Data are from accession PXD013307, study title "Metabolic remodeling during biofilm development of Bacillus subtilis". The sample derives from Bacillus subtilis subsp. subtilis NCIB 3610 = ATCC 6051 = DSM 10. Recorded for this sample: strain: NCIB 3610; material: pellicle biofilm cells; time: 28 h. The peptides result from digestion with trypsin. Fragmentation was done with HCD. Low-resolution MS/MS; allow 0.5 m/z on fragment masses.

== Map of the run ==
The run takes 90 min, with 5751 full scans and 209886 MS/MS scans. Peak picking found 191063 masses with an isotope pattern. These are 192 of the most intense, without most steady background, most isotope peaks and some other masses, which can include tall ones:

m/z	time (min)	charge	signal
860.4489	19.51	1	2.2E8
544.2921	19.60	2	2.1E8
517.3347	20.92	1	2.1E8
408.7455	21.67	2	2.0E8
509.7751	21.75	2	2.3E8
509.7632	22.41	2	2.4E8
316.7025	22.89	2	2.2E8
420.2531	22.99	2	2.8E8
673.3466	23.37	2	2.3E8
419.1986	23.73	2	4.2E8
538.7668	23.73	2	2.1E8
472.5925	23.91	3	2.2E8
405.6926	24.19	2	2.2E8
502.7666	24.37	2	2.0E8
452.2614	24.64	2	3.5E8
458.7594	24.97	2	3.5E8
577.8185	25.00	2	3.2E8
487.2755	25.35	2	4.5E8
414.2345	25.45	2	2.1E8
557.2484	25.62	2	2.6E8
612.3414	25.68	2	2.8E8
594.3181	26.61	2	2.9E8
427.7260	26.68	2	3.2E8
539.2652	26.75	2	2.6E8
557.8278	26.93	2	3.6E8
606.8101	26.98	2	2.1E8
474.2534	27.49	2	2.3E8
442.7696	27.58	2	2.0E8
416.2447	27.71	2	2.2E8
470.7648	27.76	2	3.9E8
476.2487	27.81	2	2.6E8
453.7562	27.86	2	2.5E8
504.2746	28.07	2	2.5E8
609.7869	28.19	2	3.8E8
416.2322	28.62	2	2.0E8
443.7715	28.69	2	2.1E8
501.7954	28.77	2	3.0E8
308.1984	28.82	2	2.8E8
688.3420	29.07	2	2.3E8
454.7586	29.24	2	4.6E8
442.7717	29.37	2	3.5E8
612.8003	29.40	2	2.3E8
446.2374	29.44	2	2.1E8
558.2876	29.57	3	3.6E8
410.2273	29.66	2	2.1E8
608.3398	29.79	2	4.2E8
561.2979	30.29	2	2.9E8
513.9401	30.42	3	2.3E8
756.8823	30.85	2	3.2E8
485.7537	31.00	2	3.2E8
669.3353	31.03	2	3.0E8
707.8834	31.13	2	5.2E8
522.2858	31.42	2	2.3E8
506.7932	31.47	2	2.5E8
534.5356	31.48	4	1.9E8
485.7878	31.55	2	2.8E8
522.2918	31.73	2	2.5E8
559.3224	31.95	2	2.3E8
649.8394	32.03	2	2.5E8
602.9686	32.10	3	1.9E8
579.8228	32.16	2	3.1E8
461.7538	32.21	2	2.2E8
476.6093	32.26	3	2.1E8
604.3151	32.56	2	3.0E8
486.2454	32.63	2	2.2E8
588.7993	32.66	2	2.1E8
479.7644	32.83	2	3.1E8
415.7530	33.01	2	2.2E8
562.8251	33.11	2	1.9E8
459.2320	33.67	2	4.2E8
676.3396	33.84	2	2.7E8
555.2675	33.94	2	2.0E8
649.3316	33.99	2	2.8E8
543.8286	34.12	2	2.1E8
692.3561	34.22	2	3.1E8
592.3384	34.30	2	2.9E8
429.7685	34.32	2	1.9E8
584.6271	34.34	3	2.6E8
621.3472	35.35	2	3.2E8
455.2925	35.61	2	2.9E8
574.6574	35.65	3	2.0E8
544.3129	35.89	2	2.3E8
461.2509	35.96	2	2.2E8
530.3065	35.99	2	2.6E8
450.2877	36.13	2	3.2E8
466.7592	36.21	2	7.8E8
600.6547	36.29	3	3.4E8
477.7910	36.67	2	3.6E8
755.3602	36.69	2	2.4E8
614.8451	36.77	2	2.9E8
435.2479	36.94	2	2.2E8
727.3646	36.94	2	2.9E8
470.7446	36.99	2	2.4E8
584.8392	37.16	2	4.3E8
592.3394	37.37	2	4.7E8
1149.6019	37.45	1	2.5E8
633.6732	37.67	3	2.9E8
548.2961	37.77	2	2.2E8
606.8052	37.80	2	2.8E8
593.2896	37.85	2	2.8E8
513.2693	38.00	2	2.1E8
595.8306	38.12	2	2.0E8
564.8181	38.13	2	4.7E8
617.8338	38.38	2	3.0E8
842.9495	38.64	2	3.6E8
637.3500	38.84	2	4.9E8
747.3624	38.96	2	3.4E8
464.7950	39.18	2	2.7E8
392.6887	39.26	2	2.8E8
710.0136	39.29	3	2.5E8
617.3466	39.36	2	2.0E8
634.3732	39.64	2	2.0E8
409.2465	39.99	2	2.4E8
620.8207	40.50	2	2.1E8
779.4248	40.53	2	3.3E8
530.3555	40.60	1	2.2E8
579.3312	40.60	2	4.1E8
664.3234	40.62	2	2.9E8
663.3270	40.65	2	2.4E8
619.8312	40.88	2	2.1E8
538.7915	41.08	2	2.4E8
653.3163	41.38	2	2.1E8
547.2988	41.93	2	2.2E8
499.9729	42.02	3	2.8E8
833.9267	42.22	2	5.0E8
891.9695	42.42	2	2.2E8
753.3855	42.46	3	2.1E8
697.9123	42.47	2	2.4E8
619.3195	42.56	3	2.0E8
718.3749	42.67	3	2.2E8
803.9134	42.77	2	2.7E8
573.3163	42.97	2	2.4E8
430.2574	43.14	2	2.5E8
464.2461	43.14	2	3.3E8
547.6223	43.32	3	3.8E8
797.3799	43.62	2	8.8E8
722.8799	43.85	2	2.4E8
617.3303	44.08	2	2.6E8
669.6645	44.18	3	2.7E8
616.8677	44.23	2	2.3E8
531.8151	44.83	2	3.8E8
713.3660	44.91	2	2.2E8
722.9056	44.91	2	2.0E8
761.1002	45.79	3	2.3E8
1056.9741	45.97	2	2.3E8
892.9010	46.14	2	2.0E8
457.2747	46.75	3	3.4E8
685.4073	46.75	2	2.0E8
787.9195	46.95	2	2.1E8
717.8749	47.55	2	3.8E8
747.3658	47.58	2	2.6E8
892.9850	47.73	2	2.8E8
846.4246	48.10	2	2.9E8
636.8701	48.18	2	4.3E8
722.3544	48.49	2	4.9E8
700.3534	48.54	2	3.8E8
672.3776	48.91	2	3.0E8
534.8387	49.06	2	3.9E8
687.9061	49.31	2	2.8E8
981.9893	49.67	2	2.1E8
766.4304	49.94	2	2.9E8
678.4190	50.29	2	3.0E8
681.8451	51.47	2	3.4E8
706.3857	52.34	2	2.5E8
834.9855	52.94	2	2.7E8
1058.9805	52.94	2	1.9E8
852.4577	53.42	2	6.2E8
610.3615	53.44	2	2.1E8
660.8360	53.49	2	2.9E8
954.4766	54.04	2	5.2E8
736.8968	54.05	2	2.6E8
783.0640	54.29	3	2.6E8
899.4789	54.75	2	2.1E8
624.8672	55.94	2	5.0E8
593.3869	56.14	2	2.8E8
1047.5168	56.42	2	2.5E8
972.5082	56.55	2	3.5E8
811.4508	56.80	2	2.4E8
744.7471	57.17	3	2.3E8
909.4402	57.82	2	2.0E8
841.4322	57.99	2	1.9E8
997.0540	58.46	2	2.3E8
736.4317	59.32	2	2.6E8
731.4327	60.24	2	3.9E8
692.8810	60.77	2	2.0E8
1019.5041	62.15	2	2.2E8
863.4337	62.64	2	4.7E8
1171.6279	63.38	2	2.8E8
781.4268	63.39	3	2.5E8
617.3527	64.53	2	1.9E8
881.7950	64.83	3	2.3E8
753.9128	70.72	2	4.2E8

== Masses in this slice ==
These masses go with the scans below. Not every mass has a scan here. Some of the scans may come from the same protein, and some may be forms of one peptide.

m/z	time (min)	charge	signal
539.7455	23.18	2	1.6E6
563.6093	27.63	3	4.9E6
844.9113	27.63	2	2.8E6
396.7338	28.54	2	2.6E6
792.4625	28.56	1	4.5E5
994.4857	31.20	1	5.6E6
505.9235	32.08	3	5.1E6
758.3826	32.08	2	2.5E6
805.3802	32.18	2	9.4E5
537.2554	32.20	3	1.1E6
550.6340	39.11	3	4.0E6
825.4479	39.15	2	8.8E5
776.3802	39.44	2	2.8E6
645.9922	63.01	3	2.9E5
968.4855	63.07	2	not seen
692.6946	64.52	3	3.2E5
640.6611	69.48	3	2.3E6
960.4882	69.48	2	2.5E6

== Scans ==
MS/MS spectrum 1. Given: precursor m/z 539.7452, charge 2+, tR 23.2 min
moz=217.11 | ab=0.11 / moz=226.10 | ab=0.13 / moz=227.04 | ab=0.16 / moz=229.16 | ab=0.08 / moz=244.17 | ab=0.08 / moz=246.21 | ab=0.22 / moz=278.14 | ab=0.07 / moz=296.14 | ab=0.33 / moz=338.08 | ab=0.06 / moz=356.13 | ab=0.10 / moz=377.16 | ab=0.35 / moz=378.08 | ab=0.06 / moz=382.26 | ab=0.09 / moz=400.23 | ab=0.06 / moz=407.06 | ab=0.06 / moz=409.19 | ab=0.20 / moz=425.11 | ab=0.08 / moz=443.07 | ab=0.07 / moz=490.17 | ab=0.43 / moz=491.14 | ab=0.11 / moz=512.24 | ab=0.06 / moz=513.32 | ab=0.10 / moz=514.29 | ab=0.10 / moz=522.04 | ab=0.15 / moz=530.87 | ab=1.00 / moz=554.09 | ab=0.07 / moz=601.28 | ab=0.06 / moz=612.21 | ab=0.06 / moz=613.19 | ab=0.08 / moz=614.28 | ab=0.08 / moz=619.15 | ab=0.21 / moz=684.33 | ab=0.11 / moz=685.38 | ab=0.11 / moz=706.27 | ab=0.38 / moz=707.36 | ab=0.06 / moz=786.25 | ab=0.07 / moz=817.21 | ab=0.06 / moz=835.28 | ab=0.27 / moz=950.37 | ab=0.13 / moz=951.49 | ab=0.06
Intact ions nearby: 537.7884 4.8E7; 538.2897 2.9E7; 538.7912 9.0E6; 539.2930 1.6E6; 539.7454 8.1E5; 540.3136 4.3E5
Best match: QDESELMAR - 99%
Peak annotations:
  226.10 b2-H2O
  227.04 b2-NH3
  244.17 b2
  246.21 y2
  356.13 b3-NH3
  377.16 y3
  378.08 y3+i
  409.19 y7-H2O^2
  443.07 b4-NH3
  490.17 y4
  491.14 y4+i
  530.87 precursor-H2O^2
  601.28 y5-H2O
  619.15 y5
  706.27 y6
  707.36 y6+i
  835.28 y7
  950.37 y8
  951.49 y8+i

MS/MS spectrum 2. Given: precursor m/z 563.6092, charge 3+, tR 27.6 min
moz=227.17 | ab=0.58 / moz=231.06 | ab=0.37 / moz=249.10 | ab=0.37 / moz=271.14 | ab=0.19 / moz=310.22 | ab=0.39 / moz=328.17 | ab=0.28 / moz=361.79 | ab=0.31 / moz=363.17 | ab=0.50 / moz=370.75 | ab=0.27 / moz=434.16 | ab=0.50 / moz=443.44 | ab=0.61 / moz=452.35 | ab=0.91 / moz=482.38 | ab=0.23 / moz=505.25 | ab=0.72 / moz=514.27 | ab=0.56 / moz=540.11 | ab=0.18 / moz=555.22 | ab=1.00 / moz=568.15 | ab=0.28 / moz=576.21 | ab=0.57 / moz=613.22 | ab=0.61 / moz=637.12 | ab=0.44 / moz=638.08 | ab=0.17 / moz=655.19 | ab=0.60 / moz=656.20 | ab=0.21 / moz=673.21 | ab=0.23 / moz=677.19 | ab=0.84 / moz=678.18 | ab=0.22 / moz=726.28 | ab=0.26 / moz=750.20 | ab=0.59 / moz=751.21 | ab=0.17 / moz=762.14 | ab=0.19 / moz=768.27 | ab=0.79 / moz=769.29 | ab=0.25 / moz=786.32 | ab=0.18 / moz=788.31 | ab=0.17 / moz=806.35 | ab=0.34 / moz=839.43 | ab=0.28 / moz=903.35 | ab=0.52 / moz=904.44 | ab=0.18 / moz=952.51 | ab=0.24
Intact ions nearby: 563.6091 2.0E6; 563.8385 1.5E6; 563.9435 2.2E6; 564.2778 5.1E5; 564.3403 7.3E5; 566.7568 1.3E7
Best match: EFTAHSIPETAAASEK - 99%
Peak annotations:
  249.10 a2
  363.17 y3
  434.16 y4
  452.35 y9^2
  505.25 y5
  568.15 b5-H2O
  576.21 y6
  673.21 b6
  677.19 y7
  678.18 y7+i
  768.27 b7-H2O
  769.29 b7-H2O+i
  786.32 b7
  788.31 y8-H2O
  806.35 y8
  903.35 y9
  904.44 y9+i

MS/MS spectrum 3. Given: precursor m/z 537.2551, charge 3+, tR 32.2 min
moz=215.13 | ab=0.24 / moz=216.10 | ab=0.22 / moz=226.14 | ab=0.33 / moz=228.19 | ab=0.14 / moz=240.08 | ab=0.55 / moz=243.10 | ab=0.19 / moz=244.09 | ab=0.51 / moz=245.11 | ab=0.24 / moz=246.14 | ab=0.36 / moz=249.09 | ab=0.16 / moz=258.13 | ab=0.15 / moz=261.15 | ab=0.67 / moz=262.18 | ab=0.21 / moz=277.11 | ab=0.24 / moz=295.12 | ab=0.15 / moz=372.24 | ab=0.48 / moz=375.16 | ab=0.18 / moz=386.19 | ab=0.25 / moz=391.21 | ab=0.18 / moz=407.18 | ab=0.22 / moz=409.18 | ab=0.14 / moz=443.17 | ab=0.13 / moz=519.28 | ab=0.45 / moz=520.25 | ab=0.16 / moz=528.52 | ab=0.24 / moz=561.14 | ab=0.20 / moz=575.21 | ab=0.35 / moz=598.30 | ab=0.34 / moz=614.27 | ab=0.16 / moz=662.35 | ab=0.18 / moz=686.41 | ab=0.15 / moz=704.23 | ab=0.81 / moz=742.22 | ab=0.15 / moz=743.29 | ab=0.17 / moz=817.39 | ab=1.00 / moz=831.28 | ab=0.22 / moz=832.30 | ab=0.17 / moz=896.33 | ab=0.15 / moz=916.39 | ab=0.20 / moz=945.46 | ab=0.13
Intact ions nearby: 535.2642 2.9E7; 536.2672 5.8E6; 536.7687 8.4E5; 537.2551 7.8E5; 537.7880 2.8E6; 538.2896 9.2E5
Best match: NELGHYSFTAEDVK - 90%
Peak annotations:
  226.14 b2-H2O
  228.19 y2-H2O
  244.09 b2
  246.14 y2
  386.19 a4
  561.14 y5 or b10^2
  662.35 y6
  896.33 y8

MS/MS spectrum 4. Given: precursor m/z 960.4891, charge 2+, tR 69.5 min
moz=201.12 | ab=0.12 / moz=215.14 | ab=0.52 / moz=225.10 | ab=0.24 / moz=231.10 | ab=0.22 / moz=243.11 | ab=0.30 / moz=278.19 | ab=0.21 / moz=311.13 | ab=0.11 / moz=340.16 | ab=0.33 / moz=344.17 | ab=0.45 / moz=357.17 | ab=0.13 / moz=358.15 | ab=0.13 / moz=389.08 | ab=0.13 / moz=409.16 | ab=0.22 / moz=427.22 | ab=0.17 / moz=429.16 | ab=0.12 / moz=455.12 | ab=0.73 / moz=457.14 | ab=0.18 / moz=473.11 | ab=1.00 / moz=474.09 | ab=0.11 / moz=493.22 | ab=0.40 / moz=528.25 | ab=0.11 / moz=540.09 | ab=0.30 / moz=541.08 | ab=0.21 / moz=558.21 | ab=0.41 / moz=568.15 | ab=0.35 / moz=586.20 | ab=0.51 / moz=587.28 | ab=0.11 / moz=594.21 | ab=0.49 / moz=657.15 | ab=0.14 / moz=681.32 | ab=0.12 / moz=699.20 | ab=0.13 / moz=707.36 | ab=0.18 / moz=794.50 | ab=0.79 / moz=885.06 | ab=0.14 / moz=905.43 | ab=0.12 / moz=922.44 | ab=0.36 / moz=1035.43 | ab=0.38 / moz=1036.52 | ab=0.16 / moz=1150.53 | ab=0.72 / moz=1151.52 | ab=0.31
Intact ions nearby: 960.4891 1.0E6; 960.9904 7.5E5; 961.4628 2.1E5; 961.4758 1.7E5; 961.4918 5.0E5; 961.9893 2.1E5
Best match: EIDDILADLQSLTSQMK - 99%
Peak annotations:
  215.14 a2
  225.10 b2-H2O
  243.11 b2
  278.19 y2
  340.16 b3-H2O
  358.15 b3
  389.08 y3-NH3
  455.12 b4-H2O
  473.11 b4
  474.09 b4+i
  493.22 y4
  558.21 a5
  568.15 b5-H2O
  586.20 b5
  587.28 b5+i
  594.21 y5
  681.32 b6-H2O
  699.20 b6
  707.36 y6
  794.50 y7
  905.43 y8-NH3
  922.44 y8
  1035.43 y9
  1036.52 y9+i
  1150.53 y10
  1151.52 y10+i

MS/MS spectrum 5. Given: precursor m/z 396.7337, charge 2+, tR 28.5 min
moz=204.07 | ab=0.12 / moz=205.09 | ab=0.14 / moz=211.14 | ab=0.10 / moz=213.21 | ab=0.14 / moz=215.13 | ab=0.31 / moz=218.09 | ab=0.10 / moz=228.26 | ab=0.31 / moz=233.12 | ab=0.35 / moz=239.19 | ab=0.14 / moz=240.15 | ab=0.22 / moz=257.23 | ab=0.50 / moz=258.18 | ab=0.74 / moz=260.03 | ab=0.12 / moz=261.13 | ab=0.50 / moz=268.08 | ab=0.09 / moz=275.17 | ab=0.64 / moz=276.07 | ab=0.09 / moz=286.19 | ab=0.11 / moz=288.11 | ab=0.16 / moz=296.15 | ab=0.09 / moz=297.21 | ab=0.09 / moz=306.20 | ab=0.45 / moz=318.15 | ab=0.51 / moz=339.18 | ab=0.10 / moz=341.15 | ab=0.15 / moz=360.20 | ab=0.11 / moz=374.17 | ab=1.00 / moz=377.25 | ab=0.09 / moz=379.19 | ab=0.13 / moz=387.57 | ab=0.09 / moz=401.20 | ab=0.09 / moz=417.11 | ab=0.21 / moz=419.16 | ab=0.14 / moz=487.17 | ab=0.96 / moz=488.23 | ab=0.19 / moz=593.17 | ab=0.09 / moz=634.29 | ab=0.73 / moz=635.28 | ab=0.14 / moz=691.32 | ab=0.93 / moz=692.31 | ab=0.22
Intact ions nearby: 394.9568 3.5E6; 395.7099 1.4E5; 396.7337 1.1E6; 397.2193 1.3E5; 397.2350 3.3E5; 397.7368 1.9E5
Best match: TGFLVQK - 95%
Peak annotations:
  275.17 y2
  288.11 b3-H2O
  306.20 b3
  318.15 y5^2
  374.17 y3
  387.57 precursor-H2O^2
  401.20 b4-H2O
  419.16 b4
  487.17 y4
  488.23 y4+i
  634.29 y5
  635.28 y5+i
  691.32 y6
  692.31 y6+i

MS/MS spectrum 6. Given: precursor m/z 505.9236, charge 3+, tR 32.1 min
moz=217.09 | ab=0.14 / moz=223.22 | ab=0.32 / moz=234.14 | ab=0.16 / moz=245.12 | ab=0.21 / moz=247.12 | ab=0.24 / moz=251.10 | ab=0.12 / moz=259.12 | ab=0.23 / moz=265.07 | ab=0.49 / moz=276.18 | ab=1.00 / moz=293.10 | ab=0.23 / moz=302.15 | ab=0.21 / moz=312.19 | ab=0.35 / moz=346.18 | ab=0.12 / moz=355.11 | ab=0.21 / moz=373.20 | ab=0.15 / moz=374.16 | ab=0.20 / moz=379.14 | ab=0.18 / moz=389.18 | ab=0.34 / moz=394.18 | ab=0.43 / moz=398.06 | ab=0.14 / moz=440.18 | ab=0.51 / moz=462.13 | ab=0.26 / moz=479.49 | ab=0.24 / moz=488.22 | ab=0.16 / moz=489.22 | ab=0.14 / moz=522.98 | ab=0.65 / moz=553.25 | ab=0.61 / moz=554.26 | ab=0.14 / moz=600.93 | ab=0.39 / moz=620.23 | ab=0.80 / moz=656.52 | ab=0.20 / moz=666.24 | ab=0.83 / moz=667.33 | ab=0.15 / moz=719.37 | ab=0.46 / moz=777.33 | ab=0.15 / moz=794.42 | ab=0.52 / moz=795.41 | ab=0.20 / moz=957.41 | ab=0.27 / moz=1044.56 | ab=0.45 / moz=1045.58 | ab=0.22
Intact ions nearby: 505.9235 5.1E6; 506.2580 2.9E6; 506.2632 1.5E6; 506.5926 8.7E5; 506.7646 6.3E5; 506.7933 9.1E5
Best match: ADEGVSYQLLQHR - 99%
Peak annotations:
  312.19 y2
  355.11 b4-H2O
  373.20 b4
  398.06 y6^2
  440.18 y3
  479.49 y7^2
  522.98 y8^2
  553.25 y4
  554.26 y4+i
  600.93 y10^2
  656.52 y11-H2O^2
  666.24 y5
  667.33 y5+i
  794.42 y6
  795.41 y6+i
  957.41 y7
  1044.56 y8
  1045.58 y8+i

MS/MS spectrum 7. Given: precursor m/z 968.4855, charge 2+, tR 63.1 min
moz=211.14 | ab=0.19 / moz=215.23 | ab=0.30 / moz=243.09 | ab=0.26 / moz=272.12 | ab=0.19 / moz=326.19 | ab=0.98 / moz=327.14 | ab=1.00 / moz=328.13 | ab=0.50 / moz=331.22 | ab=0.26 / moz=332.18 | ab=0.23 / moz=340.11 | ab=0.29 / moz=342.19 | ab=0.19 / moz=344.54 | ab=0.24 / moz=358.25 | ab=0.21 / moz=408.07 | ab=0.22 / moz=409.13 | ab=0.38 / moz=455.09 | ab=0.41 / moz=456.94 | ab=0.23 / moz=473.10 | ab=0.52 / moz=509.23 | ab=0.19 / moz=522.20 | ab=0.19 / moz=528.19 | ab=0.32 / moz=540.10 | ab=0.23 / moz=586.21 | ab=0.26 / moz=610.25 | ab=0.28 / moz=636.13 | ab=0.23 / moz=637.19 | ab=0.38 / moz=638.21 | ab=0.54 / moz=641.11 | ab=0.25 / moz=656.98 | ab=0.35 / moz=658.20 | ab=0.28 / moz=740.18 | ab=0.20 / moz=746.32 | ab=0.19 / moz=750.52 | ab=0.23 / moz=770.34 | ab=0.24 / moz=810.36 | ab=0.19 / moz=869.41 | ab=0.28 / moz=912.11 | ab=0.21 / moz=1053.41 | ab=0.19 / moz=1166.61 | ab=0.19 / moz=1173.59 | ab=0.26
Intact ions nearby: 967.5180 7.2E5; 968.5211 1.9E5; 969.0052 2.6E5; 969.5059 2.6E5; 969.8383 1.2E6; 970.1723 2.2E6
Against scan 4, this peptide measures about 15.99 Da heavier. Shared peaks include that scan's b2, b3, b4 and b5. Shifted by that mass: that scan's y4 to 509.23, y5 to 610.25, y7 to 810.36, y10 to 1166.61.
Best match: EIDDILADLQSLTSQM[Oxidation]K - 98%
Peak annotations:
  215.23 a2
  243.09 b2
  340.11 b3-H2O
  358.25 b3
  455.09 b4-H2O
  473.10 b4
  509.23 y4
  586.21 b5
  610.25 y5
  770.34 b7
  810.36 y7
  1166.61 y10

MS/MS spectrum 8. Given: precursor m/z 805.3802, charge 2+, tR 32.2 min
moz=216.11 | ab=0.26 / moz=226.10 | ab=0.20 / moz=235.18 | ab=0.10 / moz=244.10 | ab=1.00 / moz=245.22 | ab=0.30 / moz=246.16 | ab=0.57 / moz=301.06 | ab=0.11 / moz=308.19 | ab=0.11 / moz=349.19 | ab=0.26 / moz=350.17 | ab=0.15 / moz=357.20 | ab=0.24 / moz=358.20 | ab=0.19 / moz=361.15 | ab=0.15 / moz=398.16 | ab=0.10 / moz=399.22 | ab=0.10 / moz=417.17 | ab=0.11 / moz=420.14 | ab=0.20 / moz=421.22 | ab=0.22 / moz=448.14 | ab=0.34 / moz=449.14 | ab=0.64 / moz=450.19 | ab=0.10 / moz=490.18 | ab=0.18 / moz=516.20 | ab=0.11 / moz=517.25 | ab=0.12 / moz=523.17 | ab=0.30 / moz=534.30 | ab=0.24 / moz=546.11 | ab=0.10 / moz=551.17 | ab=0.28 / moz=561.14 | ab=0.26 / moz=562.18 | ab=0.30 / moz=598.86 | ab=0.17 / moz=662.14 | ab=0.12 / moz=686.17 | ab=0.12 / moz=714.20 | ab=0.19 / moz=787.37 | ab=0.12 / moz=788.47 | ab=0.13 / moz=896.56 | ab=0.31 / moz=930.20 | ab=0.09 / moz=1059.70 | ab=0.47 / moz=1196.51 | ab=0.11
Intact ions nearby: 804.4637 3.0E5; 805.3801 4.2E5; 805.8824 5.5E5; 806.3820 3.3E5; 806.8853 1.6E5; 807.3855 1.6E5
The same neutral mass as scan 3, at another charge and at about the same time. Recurring here: scan 3's b2, y2, y6 and y8.
Best match: NELGHYSFTAEDVK - 99%
Peak annotations:
  216.11 a2
  226.10 b2-H2O
  244.10 b2
  246.16 y2
  357.20 b3
  361.15 y3
  449.14 y8^2
  490.18 y4
  523.17 a5
  534.30 b5-NH3
  551.17 b5
  561.14 y5
  598.86 y10^2
  662.14 y6
  686.17 a6
  714.20 b6
  896.56 y8
  1059.70 y9
  1196.51 y10

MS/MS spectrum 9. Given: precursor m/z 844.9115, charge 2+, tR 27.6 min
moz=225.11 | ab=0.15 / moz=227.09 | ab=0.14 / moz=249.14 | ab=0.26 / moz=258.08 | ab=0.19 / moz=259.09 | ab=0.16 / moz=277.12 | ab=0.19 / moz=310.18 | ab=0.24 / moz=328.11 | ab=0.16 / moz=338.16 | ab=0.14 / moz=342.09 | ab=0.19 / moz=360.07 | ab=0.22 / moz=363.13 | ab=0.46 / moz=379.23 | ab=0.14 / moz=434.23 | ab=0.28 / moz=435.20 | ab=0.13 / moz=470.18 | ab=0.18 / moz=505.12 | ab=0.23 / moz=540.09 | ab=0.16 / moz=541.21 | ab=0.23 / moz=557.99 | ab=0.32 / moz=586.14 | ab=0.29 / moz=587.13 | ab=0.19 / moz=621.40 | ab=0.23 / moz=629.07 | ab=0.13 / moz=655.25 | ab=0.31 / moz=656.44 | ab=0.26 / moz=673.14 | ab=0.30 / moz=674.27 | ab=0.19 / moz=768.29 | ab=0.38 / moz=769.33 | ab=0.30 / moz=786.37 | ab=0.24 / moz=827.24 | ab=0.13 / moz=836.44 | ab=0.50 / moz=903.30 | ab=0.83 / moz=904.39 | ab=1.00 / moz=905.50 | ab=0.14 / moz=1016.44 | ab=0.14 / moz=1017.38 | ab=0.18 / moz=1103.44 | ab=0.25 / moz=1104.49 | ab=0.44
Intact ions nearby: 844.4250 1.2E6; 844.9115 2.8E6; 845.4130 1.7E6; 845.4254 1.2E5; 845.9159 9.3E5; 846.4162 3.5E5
Same neutral mass as scan 2, at another charge and at about the same time. Recurring here: that scan's b6, b7, y3, y4, y5 and y9.
Best match: EFTAHSIPETAAASEK - 99%
Peak annotations:
  249.14 a2
  258.08 y2-H2O
  277.12 b2
  360.07 b3-H2O
  363.13 y3
  434.23 y4
  505.12 y5
  586.14 b5
  655.25 b6-H2O
  673.14 b6
  768.29 b7-H2O
  786.37 b7
  903.30 y9
  1016.44 y10
  1103.44 y11

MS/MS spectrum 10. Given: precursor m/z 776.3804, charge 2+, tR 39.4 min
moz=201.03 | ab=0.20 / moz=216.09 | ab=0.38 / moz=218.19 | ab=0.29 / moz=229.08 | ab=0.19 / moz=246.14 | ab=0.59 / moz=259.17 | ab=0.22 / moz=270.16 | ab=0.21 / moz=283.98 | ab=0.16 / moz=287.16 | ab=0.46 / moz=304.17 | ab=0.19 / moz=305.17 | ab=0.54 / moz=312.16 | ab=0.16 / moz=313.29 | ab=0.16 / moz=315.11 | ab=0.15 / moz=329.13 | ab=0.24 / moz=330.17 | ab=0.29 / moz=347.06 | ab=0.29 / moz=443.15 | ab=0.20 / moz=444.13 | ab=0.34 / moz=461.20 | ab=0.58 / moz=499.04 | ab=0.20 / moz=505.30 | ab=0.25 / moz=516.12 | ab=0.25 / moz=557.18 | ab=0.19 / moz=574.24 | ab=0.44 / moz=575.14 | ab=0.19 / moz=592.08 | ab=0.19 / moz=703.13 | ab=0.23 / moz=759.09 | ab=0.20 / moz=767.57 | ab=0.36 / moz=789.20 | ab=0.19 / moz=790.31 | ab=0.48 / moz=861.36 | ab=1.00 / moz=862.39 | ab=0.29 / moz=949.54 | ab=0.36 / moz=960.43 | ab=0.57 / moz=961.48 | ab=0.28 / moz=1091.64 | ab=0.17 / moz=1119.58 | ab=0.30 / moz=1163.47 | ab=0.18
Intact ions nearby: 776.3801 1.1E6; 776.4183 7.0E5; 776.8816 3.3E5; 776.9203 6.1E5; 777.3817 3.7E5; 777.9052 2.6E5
Best match: MNTNMVASELGVSAK - 99%
Peak annotations:
  201.03 y2-NH3
  218.19 y2
  229.08 b2-NH3
  246.14 b2
  305.17 y3
  329.13 b3-H2O
  330.17 b3-NH3
  347.06 b3
  443.15 b4-H2O or y5-H2O
  444.13 b4-NH3 or y5-NH3
  461.20 y5 or b4
  557.18 y6-NH3
  574.24 y6
  592.08 b5
  703.13 y7
  767.57 precursor-H2O^2
  790.31 y8
  861.36 y9
  862.39 y9+i
  960.43 y10
  961.48 y10+i
  1091.64 y11

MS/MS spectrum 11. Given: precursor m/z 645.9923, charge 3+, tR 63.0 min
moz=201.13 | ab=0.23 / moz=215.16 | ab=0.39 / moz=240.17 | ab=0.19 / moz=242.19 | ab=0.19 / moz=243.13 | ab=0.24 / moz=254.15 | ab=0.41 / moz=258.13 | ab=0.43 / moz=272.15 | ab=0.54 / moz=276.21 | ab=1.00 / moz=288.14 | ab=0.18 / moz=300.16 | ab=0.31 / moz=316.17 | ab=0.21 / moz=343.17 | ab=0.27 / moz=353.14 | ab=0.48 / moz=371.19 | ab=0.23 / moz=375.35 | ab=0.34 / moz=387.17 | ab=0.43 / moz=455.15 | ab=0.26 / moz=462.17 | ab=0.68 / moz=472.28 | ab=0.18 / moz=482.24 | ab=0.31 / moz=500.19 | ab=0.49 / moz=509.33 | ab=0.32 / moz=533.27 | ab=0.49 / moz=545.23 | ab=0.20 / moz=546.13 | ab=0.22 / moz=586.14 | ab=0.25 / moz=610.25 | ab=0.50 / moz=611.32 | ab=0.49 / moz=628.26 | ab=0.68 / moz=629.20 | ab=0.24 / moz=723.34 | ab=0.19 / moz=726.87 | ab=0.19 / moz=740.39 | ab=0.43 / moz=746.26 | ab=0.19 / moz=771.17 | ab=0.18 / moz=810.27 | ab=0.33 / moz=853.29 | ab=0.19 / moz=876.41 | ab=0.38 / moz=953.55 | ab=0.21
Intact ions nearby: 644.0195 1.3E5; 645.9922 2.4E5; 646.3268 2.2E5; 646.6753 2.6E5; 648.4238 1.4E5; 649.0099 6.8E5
Same neutral mass as scan 7, in a different charge state and at about the same time. Recurring here: scan 7's b2, b5, y4, y5 and y7.
Best match: EIDDILADLQSLTSQM[Oxidation]K - 90%
Peak annotations:
  215.16 a2
  243.13 b2
  455.15 b4-H2O
  500.19 b9^2
  509.33 y4
  586.14 b5
  610.25 y5
  723.34 y6
  810.27 y7

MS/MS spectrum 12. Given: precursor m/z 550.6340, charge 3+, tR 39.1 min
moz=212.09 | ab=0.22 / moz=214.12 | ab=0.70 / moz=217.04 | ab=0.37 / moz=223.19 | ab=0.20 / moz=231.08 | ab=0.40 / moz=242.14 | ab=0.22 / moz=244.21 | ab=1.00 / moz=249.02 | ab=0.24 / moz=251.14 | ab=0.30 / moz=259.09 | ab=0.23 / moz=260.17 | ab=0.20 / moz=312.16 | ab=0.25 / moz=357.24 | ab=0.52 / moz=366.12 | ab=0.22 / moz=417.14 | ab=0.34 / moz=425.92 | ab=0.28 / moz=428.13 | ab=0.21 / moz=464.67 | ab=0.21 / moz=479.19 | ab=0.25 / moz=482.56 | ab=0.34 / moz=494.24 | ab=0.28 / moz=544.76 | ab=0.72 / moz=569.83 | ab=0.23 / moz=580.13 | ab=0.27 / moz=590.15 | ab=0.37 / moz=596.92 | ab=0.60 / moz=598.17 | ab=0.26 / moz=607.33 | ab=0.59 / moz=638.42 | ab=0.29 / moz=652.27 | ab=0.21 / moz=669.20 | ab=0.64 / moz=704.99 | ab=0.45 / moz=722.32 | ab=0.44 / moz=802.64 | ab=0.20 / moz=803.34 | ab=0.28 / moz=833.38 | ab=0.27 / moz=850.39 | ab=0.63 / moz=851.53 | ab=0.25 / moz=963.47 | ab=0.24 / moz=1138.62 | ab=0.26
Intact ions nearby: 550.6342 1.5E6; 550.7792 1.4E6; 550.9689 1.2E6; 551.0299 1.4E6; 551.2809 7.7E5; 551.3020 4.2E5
Best match: QISEGTAIQDIHLPK - 99%
Peak annotations:
  214.12 a2
  242.14 b2
  244.21 y2
  312.16 b3-NH3
  357.24 y3
  425.92 y7^2
  464.67 b9^2
  482.56 y8^2
  494.24 y4
  544.76 precursor-H2O^3
  569.83 b11-H2O^2
  596.92 y11^2
  598.17 b6-H2O
  607.33 y5
  638.42 b12-H2O^2
  652.27 y12-H2O^2
  704.99 y13^2
  722.32 y6
  833.38 y7-NH3
  850.39 y7
  851.53 y7+i
  963.47 y8

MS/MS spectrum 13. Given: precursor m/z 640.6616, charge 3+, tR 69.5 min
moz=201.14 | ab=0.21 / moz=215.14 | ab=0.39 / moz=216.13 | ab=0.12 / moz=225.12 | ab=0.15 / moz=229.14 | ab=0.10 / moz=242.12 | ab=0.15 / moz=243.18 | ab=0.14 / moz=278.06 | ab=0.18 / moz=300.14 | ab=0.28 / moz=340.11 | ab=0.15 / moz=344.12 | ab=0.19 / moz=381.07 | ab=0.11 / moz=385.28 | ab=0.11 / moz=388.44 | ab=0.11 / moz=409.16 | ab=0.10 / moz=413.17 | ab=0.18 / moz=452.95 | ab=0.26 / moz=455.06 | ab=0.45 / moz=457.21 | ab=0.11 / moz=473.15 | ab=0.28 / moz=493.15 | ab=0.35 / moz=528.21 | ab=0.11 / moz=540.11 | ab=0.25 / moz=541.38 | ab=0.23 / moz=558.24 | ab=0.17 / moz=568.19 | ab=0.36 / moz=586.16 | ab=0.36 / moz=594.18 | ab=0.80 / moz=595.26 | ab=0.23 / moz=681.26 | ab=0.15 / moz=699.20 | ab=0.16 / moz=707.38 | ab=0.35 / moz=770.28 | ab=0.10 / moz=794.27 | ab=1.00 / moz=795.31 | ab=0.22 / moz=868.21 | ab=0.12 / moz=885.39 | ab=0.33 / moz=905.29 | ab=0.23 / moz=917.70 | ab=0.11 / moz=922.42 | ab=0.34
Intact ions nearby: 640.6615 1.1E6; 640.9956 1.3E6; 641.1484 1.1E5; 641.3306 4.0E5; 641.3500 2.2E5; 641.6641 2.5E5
The same neutral mass as scan 4, in a different charge state and at about the same time. Shared peaks include that scan's b5, b6, y2, y4, y5, y6, y7 and y8.
Best match: EIDDILADLQSLTSQMK - 99%
Peak annotations:
  215.14 a2
  225.12 b2-H2O
  278.06 y2
  340.11 b3-H2O
  455.06 b4-H2O
  473.15 b4
  493.15 y4
  558.24 a5
  568.19 b5-H2O
  586.16 b5
  594.18 y5
  595.26 y5+i
  681.26 b6-H2O
  699.20 b6
  707.38 y6
  770.28 b7
  794.27 y7
  795.31 y7+i
  885.39 b8
  922.42 y8

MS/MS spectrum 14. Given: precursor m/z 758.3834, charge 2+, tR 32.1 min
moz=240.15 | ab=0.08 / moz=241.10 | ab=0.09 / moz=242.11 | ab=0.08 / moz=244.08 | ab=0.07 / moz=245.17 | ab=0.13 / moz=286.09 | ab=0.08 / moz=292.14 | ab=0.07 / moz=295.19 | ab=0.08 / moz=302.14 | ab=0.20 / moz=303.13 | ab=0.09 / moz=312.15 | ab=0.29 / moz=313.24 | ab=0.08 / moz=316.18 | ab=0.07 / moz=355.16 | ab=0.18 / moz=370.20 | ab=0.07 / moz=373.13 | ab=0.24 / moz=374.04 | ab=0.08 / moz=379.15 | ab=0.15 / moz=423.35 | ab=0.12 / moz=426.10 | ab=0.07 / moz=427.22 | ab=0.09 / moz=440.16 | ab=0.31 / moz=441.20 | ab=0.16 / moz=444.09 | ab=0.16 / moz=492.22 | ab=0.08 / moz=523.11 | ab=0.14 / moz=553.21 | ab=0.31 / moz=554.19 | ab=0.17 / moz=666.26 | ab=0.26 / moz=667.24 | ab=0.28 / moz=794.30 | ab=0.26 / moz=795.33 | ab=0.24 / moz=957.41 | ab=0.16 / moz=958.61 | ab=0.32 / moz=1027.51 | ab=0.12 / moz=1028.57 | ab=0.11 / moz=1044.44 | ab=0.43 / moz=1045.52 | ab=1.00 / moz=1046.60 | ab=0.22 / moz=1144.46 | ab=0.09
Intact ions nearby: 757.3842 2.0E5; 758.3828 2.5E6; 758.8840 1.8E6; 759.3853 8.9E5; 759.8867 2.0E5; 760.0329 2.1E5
The same neutral mass as scan 6, in a different charge state and at about the same time. Shared peaks include scan 6's b4, y2, y3, y4, y5, y6, y7 and y8.
Best match: ADEGVSYQLLQHR - 99%
Peak annotations:
  295.19 y2-NH3
  312.15 y2
  316.18 b3
  355.16 b4-H2O
  373.13 b4
  374.04 b4+i
  440.16 y3
  444.09 a5
  553.21 y4
  666.26 y5
  794.30 y6
  957.41 y7
  1027.51 y8-NH3
  1044.44 y8

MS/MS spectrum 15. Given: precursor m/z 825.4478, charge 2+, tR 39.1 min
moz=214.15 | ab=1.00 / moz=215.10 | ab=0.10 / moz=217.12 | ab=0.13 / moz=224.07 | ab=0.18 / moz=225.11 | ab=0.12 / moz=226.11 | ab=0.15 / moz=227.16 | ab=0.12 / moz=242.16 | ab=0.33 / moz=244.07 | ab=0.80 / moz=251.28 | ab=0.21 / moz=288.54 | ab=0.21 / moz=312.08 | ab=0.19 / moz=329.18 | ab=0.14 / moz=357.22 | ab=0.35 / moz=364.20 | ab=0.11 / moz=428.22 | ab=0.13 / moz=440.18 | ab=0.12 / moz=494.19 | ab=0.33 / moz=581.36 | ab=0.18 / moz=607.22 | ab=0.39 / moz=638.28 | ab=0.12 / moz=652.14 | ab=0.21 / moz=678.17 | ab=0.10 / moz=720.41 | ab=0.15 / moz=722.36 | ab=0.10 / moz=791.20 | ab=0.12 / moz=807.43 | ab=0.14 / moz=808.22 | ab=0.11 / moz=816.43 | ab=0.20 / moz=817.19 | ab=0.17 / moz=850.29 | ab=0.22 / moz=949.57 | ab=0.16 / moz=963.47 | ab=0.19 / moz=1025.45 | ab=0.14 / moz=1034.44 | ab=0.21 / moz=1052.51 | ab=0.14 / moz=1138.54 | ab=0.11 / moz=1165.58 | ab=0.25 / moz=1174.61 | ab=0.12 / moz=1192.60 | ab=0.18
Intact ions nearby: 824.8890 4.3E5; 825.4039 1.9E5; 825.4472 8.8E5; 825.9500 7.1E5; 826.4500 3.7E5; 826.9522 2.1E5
The same neutral mass as scan 12, at another charge and at about the same time. Recurring here: scan 12's b2, y2, y3, y4, y5, y6, y7 and y8.
Best match: QISEGTAIQDIHLPK - 99%
Peak annotations:
  214.15 a2
  224.07 b2-H2O
  226.11 y2-H2O
  242.16 b2
  244.07 y2
  312.08 b3-NH3
  329.18 b3
  357.22 y3
  440.18 b4-H2O
  494.19 y4
  607.22 y5
  722.36 y6
  816.43 precursor-H2O^2
  850.29 y7
  963.47 y8
  1025.45 b10-H2O
  1034.44 y9
  1138.54 b11-H2O
  1174.61 y11-H2O
  1192.60 y11

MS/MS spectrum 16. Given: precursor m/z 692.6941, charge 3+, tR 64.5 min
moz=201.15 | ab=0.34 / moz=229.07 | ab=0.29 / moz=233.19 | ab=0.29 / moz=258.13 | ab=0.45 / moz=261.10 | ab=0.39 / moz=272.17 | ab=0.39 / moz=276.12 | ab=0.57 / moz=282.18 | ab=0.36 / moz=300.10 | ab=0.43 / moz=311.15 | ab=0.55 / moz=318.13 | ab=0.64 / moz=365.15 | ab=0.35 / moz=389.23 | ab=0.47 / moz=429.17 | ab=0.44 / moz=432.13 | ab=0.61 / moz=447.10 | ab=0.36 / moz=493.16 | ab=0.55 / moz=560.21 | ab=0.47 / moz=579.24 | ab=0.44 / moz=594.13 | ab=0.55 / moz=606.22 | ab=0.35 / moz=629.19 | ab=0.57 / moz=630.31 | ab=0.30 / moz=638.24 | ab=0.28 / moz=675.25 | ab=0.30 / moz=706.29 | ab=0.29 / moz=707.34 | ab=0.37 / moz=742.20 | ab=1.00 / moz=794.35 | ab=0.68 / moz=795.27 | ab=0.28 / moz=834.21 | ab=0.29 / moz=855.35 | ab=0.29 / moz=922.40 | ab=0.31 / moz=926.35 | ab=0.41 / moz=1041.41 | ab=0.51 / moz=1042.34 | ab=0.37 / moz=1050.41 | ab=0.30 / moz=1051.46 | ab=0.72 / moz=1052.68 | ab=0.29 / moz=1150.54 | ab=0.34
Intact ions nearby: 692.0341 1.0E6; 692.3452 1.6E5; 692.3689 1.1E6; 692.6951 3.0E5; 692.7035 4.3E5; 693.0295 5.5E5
Relative to scan 4, the neutral mass is about 156.10 Da heavier. The peaks in common include scan 4's y4, y5, y6, y7, y8 and y10. Shifted by that mass: that scan's b4 to 629.19 (b5 here), b6 to 855.35 (b7 here).
Best match: REIDDILADLQSLTSQMK - 99%
Peak annotations:
  493.16 y4
  594.13 y5
  629.19 b5
  630.31 b5+i
  707.34 y6
  742.20 b6 or b13^2
  794.35 y7
  795.27 y7+i
  855.35 b7
  922.40 y8
  926.35 b8
  1041.41 b9
  1042.34 b9+i
  1150.54 y10

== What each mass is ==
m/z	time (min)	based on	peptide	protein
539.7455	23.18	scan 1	QDESELMAR	racA
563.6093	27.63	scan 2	EFTAHSIPETAAASEK	racA
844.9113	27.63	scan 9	EFTAHSIPETAAASEK	racA
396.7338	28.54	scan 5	TGFLVQK	racA
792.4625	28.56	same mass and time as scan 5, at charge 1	TGFLVQK	racA
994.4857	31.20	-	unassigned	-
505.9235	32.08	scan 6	ADEGVSYQLLQHR	racA
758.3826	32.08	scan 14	ADEGVSYQLLQHR	racA
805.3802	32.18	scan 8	NELGHYSFTAEDVK	racA
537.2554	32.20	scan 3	NELGHYSFTAEDVK	racA
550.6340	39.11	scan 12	QISEGTAIQDIHLPK	racA
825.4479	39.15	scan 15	QISEGTAIQDIHLPK	racA
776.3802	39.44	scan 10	MNTNMVASELGVSAK	racA
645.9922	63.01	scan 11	EIDDILADLQSLTSQM[Oxidation]K	racA
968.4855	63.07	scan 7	EIDDILADLQSLTSQM[Oxidation]K	racA
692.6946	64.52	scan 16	REIDDILADLQSLTSQMK	racA
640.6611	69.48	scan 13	EIDDILADLQSLTSQMK	racA
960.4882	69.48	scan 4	EIDDILADLQSLTSQMK	racA

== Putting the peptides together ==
- Scans 1, 2, 3, 4, 5, 6, 7, 8, 9, 10, 11, 12, 13, 14, 15 and 16: 9 peptides of Chromosome-anchoring protein RacA (racA, P45870). These scans cover residues 1-15, 31-44, 52-66, 72-78, 102-110 and 122-168 of its 184 residues.